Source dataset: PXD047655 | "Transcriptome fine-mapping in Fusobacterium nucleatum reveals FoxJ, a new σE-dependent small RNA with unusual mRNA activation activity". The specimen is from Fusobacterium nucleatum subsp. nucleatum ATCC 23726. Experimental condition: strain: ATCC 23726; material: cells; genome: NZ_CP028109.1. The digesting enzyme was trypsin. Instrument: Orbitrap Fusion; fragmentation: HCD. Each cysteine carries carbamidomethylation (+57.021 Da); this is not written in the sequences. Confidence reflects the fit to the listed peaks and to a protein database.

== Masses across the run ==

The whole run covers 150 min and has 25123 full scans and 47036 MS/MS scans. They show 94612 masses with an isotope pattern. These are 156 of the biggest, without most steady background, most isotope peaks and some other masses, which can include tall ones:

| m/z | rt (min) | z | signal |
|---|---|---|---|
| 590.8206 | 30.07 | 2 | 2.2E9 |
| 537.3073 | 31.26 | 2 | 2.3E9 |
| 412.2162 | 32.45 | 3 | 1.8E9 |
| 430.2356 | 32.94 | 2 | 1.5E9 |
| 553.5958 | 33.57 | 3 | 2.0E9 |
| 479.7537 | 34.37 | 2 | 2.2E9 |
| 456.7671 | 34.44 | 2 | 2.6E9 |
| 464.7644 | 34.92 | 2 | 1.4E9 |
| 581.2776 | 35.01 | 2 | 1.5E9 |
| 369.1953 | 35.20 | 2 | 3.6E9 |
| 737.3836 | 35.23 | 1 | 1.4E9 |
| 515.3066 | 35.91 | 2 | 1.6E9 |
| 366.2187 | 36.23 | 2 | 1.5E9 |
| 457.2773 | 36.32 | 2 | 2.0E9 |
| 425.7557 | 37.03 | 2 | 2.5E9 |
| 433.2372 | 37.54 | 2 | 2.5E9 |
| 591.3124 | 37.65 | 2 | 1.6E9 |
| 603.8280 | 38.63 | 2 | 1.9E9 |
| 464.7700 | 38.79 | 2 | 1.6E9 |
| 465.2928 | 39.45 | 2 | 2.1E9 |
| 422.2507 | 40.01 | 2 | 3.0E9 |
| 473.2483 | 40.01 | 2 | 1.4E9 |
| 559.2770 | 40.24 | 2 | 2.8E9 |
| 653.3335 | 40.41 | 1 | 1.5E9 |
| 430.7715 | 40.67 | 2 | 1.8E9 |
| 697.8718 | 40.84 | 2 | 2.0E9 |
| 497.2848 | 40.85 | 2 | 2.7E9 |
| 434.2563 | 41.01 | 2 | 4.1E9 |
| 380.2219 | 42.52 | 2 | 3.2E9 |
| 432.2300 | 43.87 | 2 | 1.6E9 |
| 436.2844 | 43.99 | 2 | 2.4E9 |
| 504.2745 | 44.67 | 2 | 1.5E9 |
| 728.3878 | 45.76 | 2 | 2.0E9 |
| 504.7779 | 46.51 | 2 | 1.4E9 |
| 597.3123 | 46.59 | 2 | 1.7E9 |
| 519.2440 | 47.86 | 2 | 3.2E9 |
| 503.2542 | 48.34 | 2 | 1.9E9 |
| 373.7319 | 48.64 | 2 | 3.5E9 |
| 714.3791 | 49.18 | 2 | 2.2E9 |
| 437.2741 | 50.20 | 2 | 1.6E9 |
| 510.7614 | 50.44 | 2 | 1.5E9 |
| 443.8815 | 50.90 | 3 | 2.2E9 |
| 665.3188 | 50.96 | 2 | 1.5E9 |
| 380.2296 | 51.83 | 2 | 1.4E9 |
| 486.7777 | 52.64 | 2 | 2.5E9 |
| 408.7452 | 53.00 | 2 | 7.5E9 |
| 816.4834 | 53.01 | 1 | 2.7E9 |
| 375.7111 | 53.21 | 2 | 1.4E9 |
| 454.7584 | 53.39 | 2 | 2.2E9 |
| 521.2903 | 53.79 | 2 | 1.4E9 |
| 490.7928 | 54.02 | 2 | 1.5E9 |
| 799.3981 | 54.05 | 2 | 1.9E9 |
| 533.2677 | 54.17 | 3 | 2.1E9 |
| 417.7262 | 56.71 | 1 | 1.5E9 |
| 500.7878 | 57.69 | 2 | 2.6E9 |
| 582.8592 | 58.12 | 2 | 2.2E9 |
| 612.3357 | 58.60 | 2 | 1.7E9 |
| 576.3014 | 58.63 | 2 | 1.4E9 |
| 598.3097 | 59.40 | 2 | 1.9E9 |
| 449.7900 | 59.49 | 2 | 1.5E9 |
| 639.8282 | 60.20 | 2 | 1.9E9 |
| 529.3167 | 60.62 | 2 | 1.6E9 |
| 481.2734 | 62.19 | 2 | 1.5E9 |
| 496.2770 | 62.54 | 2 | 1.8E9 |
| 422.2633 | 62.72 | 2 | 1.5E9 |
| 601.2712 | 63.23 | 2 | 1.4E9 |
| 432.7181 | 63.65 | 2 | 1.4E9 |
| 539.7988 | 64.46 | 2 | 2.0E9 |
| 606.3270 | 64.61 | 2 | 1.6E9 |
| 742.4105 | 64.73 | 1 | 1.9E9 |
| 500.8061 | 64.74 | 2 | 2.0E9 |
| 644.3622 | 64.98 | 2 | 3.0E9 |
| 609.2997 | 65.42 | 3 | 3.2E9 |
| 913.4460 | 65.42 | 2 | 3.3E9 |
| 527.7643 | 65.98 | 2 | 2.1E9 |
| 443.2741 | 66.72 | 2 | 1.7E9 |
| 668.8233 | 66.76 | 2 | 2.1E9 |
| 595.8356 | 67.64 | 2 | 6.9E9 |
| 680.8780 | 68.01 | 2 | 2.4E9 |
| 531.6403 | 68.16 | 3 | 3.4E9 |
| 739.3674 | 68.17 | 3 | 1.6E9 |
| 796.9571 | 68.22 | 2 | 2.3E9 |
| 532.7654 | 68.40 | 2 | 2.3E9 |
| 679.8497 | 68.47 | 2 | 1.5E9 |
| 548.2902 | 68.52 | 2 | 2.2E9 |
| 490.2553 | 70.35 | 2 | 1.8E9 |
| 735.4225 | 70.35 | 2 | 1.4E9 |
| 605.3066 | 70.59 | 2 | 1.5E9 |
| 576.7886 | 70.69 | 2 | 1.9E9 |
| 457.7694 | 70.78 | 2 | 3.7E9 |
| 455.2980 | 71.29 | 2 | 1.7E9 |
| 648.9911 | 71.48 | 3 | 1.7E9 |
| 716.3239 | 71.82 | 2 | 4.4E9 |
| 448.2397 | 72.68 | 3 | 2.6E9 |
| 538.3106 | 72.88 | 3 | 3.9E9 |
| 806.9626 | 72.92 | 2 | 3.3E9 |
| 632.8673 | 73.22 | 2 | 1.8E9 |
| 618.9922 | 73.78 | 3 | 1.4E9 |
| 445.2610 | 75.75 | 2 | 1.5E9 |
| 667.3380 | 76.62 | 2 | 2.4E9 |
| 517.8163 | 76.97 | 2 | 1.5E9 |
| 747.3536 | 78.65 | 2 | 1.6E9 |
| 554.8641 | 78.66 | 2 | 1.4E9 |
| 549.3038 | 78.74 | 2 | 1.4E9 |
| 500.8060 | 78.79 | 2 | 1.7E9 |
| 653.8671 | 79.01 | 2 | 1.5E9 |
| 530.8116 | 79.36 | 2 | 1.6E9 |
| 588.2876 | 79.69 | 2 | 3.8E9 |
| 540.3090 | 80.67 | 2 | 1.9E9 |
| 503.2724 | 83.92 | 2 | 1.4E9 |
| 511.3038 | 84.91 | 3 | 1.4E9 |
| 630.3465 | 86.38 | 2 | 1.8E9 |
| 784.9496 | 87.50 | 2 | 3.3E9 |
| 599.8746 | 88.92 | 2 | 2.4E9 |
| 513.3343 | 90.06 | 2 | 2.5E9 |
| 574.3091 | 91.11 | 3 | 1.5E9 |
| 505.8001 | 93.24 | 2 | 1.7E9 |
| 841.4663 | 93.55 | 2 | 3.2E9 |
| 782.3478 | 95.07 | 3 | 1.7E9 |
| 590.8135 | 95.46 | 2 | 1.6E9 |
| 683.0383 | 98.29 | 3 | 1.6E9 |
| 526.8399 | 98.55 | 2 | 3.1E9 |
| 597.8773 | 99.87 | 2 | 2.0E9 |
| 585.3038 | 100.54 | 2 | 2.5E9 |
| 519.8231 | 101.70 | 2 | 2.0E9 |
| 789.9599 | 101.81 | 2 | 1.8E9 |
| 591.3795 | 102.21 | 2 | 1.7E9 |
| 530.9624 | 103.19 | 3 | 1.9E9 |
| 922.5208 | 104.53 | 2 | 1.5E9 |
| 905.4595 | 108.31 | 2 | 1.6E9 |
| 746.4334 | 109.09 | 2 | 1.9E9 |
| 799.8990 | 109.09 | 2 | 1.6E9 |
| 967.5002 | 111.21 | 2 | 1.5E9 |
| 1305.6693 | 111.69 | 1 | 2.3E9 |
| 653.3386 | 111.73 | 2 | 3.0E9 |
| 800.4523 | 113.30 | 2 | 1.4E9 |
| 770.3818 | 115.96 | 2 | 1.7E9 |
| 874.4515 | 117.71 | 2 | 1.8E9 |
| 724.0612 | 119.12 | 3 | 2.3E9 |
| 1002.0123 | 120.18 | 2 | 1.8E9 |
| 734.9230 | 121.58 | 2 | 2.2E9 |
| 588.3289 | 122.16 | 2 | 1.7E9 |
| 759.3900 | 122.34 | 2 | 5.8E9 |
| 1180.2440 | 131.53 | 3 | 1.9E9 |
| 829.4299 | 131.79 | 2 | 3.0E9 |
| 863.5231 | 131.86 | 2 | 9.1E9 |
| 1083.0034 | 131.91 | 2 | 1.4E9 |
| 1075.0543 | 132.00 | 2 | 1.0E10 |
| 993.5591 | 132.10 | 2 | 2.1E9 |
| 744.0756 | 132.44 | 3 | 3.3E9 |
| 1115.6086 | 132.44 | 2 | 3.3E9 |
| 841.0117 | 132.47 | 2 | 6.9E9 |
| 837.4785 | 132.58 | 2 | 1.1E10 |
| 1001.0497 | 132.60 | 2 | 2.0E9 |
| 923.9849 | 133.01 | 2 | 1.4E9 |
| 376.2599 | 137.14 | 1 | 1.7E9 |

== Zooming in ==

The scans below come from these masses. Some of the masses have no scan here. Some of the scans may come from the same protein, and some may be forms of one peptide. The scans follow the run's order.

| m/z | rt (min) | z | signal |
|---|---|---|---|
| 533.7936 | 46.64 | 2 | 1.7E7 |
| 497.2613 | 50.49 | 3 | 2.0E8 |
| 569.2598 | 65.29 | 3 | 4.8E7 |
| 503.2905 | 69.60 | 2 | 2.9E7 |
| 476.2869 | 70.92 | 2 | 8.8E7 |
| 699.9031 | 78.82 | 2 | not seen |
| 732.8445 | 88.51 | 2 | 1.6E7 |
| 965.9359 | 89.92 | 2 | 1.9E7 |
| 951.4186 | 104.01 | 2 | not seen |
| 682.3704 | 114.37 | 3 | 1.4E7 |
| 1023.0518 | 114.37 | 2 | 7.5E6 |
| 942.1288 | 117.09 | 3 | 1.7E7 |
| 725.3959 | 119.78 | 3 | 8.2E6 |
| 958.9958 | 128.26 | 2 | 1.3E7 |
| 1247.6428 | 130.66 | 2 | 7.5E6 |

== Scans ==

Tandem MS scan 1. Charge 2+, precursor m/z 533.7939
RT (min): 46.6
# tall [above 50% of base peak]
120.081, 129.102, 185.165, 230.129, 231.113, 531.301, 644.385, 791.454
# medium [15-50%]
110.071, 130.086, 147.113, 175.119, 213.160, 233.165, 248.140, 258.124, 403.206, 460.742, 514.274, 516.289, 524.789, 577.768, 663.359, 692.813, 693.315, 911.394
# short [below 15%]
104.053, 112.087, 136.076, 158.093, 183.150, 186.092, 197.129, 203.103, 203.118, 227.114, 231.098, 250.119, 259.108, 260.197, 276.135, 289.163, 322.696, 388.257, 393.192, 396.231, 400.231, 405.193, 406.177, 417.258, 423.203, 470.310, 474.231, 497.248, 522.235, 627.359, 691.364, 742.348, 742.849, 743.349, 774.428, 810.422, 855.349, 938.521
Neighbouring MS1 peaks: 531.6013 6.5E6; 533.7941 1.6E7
Call: QFFINNRK
Estimated confidence: near certain, 99%
Other possibilities: n/a
From: MORN repeat protein (HMPREF0397_1469, D5RE34)
Fragment assignments:
imm. R-NH3	112.087
imm. F	120.081
y1-H2O	129.102
y1-NH3	130.086
y1	147.113
a2	248.140
b2-H2O	258.124
b2-NH3	259.108
b2	276.135
y5 2+	322.696
y6 2+	396.231
y3-NH3	400.231
b3-H2O	405.193
b3-NH3	406.177
y3	417.258
b3	423.203
b7 2+	460.742
y4-NH3	514.274
precursor-H2O 2+	524.789
y4	531.301
y5-NH3	627.359
y5	644.385
y6-NH3	774.428
y6	791.454
y7	938.521

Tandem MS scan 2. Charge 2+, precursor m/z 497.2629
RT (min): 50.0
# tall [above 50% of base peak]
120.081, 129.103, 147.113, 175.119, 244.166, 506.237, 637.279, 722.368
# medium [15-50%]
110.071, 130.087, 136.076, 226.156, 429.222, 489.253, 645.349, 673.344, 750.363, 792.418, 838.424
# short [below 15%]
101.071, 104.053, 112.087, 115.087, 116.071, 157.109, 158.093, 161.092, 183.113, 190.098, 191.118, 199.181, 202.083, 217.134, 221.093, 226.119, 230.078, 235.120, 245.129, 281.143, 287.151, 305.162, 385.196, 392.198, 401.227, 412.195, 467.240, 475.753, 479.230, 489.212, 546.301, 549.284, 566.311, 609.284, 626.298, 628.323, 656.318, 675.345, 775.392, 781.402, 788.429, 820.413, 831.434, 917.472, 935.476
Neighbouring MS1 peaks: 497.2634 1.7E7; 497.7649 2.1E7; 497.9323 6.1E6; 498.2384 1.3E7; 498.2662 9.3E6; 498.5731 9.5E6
Call: FRSDMLPK
Estimated confidence: likely, 80%
Other possibilities: n/a
From: Nitroreductase family protein (HMPREF0397_0536, D5RBF1), if the peptide is right
Fragment assignments:
imm. M	104.053
imm. R-NH3	112.087
imm. F	120.081
y1-H2O	129.103
y1-NH3	130.087
y1	147.113
y2-H2O	226.156
y2	244.166
b2-NH3	287.151
b4-NH3	489.212
b4	506.237
a5	609.284
b5	637.279
a6	722.368
b6	750.363
Likely also present: RGGGTPFFR (2+), giving y1 175.119, b5 429.222, y4 566.311, b7 673.344, y7 781.402, b8 820.413, y8 838.424

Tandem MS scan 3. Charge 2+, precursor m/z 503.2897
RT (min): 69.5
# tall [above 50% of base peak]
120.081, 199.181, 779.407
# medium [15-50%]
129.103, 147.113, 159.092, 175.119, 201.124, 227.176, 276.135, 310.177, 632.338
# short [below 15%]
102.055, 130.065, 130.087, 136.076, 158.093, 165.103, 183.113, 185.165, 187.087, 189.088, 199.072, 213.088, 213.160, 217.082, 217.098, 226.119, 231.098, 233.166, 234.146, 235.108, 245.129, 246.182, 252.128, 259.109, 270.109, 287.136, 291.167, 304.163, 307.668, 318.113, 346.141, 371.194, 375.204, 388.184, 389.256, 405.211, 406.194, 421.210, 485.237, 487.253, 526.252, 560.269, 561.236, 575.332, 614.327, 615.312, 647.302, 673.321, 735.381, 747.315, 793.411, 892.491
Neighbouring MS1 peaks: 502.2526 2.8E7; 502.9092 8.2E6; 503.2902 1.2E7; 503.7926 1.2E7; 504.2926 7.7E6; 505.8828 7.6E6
Call: IIFQVTER
Estimated confidence: very likely, 95%
Other possibilities: n/a
From: MORN repeat protein (HMPREF0397_1469, D5RE34)
Fragment assignments:
imm. E	102.055
imm. F	120.081
y1-NH3	158.093
y1	175.119
internal VT-H2O	183.113
a2	199.181
internal VT	201.124
internal TE-H2O	213.088
b2	227.176
internal TE	231.098
internal FQ	276.135
y2-NH3	287.136
y2	304.163
y5-H2O 2+	307.668
internal FQV	375.204
y3-NH3	388.184
y3	405.211
y4-NH3	487.253
y5-H2O	614.327
y5-NH3	615.312
y5	632.338
y6	779.407
y7	892.491

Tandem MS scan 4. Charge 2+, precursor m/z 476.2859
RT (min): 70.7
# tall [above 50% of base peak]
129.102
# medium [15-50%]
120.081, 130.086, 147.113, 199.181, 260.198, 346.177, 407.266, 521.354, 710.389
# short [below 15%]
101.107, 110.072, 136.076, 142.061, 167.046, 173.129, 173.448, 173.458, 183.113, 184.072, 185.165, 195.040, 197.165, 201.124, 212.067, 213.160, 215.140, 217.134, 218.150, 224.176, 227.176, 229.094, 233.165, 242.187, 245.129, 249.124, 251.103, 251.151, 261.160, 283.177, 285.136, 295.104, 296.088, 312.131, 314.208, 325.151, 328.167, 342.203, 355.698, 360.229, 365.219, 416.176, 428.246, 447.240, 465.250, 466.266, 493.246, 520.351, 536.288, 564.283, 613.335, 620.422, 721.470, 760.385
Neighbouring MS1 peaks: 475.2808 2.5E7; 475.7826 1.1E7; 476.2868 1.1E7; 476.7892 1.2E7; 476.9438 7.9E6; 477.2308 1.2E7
Call: KLPFTFAK
Estimated confidence: toss-up, 50%
Other possibilities: KIPFTFAK, toss-up, 50%
The I/L forms fit the peaks equally well.
From: Type III pantothenate kinase (coaX, Q8RFE4)
Fragment assignments under the best match:
a1	101.107
imm. F	120.081
y1-H2O	129.102
y1-NH3	130.086
y1	147.113
y2-NH3	201.124
y2	218.150
b2-H2O	224.176
b2	242.187
internal PFT-H2O	328.167
internal PFT	346.177
y6 2+	355.698
y3	365.219
y4	466.266
internal PFTF	493.246
internal PFTFA	564.283
y5	613.335
y6	710.389

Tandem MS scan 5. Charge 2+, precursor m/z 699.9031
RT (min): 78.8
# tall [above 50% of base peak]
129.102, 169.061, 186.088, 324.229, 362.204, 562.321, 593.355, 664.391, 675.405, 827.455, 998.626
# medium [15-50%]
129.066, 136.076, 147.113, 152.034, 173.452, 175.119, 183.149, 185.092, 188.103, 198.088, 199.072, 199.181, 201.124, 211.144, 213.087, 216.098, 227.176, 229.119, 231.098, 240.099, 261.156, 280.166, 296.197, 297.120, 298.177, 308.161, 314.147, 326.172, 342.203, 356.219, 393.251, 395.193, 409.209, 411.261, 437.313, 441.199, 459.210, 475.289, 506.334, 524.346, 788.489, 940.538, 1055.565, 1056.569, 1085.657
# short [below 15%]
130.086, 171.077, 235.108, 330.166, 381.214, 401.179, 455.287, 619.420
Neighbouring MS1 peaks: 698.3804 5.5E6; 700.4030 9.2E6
Call: GQQSPIIISITNK
Estimated confidence: near certain, 99%
Other possibilities: n/a
From: Nitroreductase family protein (HMPREF0397_0536, D5RBF1)
Fragment assignments:
y1-H2O	129.102
y1-NH3	130.086
y1	147.113
b2-NH3	169.061
b2	186.088
y2	261.156
internal SPI-H2O	280.166
b3-NH3	297.120
internal SPI	298.177
b3	314.147
internal PII	324.229
y3	362.204
b4	401.179
internal SPII	411.261
internal PIII	437.313
y4	475.289
internal PIIIS	524.346
y5	562.321
y6	675.405
y7	788.489
y9	998.626
y10	1085.657

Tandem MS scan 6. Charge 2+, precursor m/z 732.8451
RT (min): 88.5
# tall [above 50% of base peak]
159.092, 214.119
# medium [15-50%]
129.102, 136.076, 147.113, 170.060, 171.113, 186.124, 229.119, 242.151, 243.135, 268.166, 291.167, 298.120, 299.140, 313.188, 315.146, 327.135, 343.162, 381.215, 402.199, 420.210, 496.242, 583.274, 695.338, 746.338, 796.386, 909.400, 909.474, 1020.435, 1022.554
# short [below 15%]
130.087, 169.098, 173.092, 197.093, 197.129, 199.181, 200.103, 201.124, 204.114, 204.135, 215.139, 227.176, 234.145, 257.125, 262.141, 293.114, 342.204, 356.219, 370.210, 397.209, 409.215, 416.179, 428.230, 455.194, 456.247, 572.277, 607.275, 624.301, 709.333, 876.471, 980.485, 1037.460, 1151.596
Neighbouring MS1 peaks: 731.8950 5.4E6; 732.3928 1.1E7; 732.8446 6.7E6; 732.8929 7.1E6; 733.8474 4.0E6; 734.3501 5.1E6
Call: AGIWQYYYESGK
Estimated confidence: near certain, 99%
Other possibilities: n/a
From: MORN repeat protein (HMPREF0397_1469, D5RE34)
Fragment assignments:
y1-H2O	129.102
y1-NH3	130.087
imm. Y	136.076
y1	147.113
imm. W	159.092
y2-H2O	186.124
y2	204.135
b3	242.151
y3	291.167
y4-H2O	402.199
y4	420.210
b4	428.230
internal QYY	455.194
y5	583.274
y6	746.338
y7	909.400
y8-NH3	1020.435
y8	1037.460
Likely also present: VNVELITAQDFSK (2+), giving b2 214.119, y2 234.145, b3 313.188, y3 381.215, y4 496.242, y5 624.301, y6 695.338, y7 796.386, y8 909.474, y9 1022.554, y10 1151.596

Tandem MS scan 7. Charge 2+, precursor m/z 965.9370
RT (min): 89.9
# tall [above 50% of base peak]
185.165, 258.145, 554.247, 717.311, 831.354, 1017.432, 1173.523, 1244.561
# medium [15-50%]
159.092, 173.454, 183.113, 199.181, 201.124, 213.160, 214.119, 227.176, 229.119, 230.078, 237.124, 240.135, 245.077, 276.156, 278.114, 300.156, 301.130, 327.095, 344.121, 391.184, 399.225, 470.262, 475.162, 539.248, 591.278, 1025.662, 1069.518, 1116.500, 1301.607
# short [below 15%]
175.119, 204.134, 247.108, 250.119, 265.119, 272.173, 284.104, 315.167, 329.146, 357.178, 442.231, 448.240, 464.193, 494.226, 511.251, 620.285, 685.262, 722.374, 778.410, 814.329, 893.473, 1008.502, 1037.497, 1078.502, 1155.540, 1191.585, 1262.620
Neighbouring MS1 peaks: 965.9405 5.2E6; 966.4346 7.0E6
Call: IVNDNMAGVWNYYDEK
Estimated confidence: near certain, 99%
Other possibilities: n/a
From: MORN repeat protein (HMPREF0397_1469, D5RE34)
Fragment assignments:
imm. W	159.092
a2	185.165
b2	213.160
internal VN	214.119
internal ND	230.078
internal DE	245.077
internal NY-CO	250.119
y2-H2O	258.145
y2	276.156
internal NY	278.114
internal WN	301.130
internal VND	329.146
internal NDN	344.121
y3	391.184
b4	442.231
internal WNY	464.193
internal NDNM	475.162
b5-NH3	539.248
y4	554.247
y5	717.311
y6-NH3	814.329
y6	831.354
y7	1017.432
y8	1116.500
y9	1173.523
y10	1244.561

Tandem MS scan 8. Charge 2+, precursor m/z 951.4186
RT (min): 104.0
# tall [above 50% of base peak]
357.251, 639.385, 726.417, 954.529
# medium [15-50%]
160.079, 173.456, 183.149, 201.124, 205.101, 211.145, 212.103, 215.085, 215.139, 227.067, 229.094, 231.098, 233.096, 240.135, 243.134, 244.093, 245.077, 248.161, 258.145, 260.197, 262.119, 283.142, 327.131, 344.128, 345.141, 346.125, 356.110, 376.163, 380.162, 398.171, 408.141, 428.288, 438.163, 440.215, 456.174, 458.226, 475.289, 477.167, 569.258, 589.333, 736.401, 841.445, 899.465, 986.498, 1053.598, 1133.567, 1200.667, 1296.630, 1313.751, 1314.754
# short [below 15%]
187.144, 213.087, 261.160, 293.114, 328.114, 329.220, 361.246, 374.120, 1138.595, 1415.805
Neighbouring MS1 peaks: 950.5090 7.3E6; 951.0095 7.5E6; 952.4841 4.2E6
Call: MTEDEYFSYFNNITK
Estimated confidence: near certain, 99%
Other possibilities: n/a
From: Type III pantothenate kinase (coaX, Q8RFE4)
Fragment assignments:
a2	205.101
b2-H2O	215.085
b2	233.096
y2	248.161
internal TED-H2O	328.114
b3-H2O	344.128
internal TED	346.125
internal EDE-H2O	356.110
y3	361.246
internal EDE	374.120
internal FNN	376.163
internal YFS-H2O	380.162
internal YFS	398.171
internal DEY	408.141
y4	475.289
b4	477.167
y5	589.333
y6	736.401
y7	899.465
y8	986.498
y9	1133.567
y10	1296.630

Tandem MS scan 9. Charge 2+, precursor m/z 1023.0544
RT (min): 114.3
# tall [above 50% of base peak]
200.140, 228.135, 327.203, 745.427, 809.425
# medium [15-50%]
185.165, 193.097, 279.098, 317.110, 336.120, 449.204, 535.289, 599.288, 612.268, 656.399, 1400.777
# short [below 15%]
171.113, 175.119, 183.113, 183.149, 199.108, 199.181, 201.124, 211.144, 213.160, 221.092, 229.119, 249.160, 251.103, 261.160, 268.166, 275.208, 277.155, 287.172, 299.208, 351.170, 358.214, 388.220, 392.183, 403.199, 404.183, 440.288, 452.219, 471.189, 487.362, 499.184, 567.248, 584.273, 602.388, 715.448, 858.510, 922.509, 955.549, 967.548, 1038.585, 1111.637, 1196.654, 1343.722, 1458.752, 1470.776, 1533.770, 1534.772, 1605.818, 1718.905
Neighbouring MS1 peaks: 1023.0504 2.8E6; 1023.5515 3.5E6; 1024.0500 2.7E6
Call: NLVIFDFGTATTYDVLKK
Estimated confidence: near certain, 99%
Other possibilities: n/a
From: Type III pantothenate kinase (coaX, Q8RFE4)
Fragment assignments:
a2	200.140
b2	228.135
y2	275.208
a3	299.208
b3	327.203
b4	440.288
y4	487.362
y5	602.388
y8	967.548
y9	1038.585
y11	1196.654
y12	1343.722
y13	1458.752
y14	1605.818
y15	1718.905

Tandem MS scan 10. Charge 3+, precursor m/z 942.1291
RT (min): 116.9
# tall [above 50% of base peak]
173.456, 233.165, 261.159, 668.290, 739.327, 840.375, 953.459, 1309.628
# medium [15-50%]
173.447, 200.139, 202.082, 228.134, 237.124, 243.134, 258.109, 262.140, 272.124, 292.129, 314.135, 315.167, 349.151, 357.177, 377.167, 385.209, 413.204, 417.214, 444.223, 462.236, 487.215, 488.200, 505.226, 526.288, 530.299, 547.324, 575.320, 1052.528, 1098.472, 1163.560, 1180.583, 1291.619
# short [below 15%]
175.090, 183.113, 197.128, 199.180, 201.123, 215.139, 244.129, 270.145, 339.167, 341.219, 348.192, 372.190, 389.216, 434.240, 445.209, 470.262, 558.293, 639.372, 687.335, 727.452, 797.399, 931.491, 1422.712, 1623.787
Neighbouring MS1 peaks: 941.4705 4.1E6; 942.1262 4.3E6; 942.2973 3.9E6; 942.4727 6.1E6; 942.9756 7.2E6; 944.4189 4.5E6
Call: unidentified
Some peaks fit a peptide that may have been co-isolated: AAEIPTDVILFNIDNVSDQDTYQNK (3+), giving b3 272.124, b4 385.209, y3 389.216, b8 797.399, y9 1098.472

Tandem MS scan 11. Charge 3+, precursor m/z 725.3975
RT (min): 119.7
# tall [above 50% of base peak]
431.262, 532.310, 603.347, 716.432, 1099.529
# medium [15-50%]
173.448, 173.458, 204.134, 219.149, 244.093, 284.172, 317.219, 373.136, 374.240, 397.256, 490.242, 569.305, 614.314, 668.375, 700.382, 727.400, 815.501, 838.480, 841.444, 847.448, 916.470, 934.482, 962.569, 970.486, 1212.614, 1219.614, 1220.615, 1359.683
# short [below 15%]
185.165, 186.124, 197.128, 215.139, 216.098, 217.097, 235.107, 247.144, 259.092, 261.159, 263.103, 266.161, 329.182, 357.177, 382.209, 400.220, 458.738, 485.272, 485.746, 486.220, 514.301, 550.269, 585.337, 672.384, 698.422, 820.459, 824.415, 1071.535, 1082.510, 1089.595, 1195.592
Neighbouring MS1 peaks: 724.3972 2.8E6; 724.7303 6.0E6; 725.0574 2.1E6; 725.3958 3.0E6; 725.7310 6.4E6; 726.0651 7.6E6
Call: KINEELNEEIFVLATGGLGK
Estimated confidence: near certain, 99%
Other possibilities: n/a
From: Type III pantothenate kinase (coaX, Q8RFE4)
Fragment assignments:
y2-H2O	186.124
y2	204.134
internal TGG	216.098
internal FV-CO	219.149
internal NE	244.093
internal FV	247.144
internal EE	259.092
internal IF	261.159
y3	317.219
internal TGGL	329.182
internal INE	357.177
internal NEE	373.136
y4	374.240
y5	431.262
b4	485.272
b8 2+	485.746
internal INEE	486.220
y6-H2O	514.301
y6	532.310
b9 2+	550.269
y7-H2O	585.337
y7	603.347
b5	614.314
y8-H2O	698.422
y8	716.432
b6	727.400
y9	815.501
b7-NH3	824.415
b7	841.444
y10	962.569
b8	970.486
a9	1071.535
b9-NH3	1082.510
b9	1099.529
b10-NH3	1195.592
b10	1212.614
b11	1359.683

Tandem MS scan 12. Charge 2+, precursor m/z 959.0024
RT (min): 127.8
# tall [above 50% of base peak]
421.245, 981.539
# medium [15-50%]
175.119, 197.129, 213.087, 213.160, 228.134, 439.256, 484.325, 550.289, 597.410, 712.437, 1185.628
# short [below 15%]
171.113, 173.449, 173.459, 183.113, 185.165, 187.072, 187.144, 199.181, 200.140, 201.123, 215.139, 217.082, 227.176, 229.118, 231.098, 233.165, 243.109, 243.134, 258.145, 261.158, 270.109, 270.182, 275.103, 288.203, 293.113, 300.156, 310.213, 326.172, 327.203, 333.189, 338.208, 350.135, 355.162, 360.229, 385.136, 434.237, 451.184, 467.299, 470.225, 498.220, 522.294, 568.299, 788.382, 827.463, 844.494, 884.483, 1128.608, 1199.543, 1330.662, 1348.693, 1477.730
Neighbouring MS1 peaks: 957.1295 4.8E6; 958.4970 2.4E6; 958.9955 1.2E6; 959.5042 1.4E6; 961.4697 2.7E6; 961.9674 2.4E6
Relative to scan 9, this peptide measures about 128.10 Da lighter. Recurring here: that scan's b2 and b3. Shifted by that mass: that scan's y13 to 1330.662 (y12 here), y14 to 1477.730 (y13 here).
Call: NLVIFDFGTATTYDVLK
Estimated confidence: very likely, 90%
Other possibilities: n/a
From: Type III pantothenate kinase (coaX, Q8RFE4)
Fragment assignments:
a2	200.140
b2	228.134
b3	327.203
y12	1330.662
y13	1477.730

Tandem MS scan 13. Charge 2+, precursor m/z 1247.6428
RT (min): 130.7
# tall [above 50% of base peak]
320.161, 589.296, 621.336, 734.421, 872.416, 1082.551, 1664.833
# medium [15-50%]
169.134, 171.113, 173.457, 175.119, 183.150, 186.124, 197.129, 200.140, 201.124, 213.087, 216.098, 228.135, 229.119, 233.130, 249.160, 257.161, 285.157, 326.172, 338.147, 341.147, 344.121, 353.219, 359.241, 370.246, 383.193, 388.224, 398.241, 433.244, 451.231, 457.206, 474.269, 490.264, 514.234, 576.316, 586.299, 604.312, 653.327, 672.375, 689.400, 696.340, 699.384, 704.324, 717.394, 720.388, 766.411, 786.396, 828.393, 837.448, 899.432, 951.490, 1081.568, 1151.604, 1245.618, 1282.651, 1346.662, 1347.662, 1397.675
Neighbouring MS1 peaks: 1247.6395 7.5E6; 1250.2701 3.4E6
Call: GVYIGGGILPGIDMSINALYGNTAK
Estimated confidence: very likely, 90%
Other possibilities: n/a
From: Type III pantothenate kinase (coaX, Q8RFE4)
Fragment assignments:
y2-H2O	200.140
y2-NH3	201.124
internal IGG	228.135
internal IGGG	285.157
b3	320.161
internal PGID	383.193
b4	433.244
b5	490.264
internal PGIDM	514.234
a7	576.316
b7-H2O	586.299
b7	604.312
y6	653.327
a8	689.400
b8-H2O	699.384
b8	717.394
y7	766.411
y8	837.448
y9	951.490
y11	1151.604
y12	1282.651
y13	1397.675
y16	1664.833

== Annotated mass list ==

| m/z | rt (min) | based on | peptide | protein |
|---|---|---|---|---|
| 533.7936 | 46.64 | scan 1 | QFFINNRK | MORN repeat protein (D5RE34) |
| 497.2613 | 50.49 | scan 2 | FRSDMLPK (uncertain) | Nitroreductase family protein (D5RBF1), if the peptide is right |
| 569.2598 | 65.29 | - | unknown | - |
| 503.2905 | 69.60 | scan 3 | IIFQVTER | MORN repeat protein (D5RE34) |
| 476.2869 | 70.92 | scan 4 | KLPFTFAK (I or L uncertain) | coaX |
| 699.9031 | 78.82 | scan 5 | GQQSPIIISITNK | Nitroreductase family protein (D5RBF1) |
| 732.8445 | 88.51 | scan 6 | AGIWQYYYESGK | MORN repeat protein (D5RE34) |
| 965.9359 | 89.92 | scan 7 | IVNDNMAGVWNYYDEK | MORN repeat protein (D5RE34) |
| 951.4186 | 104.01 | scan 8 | MTEDEYFSYFNNITK | coaX |
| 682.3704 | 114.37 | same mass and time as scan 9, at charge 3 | NLVIFDFGTATTYDVLKK | coaX |
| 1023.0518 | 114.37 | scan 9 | NLVIFDFGTATTYDVLKK | coaX |
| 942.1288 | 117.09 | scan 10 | unknown | - |
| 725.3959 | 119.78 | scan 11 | KINEELNEEIFVLATGGLGK | coaX |
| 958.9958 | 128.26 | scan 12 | NLVIFDFGTATTYDVLK | coaX |
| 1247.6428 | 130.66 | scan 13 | GVYIGGGILPGIDMSINALYGNTAK | coaX |

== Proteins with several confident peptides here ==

- Scans 1, 3, 6 and 7: 4 peptides of MORN repeat protein (HMPREF0397_1469, D5RE34). These scans cover residues 59-78, 111-126 and 149-156 of its 181 residues.
- Scans 4, 8, 9, 11, 12 and 13: 6 peptides of Type III pantothenate kinase (coaX, Q8RFE4). These scans cover residues 35-49, 94-101, 127-169 and 208-227 of its 256 residues.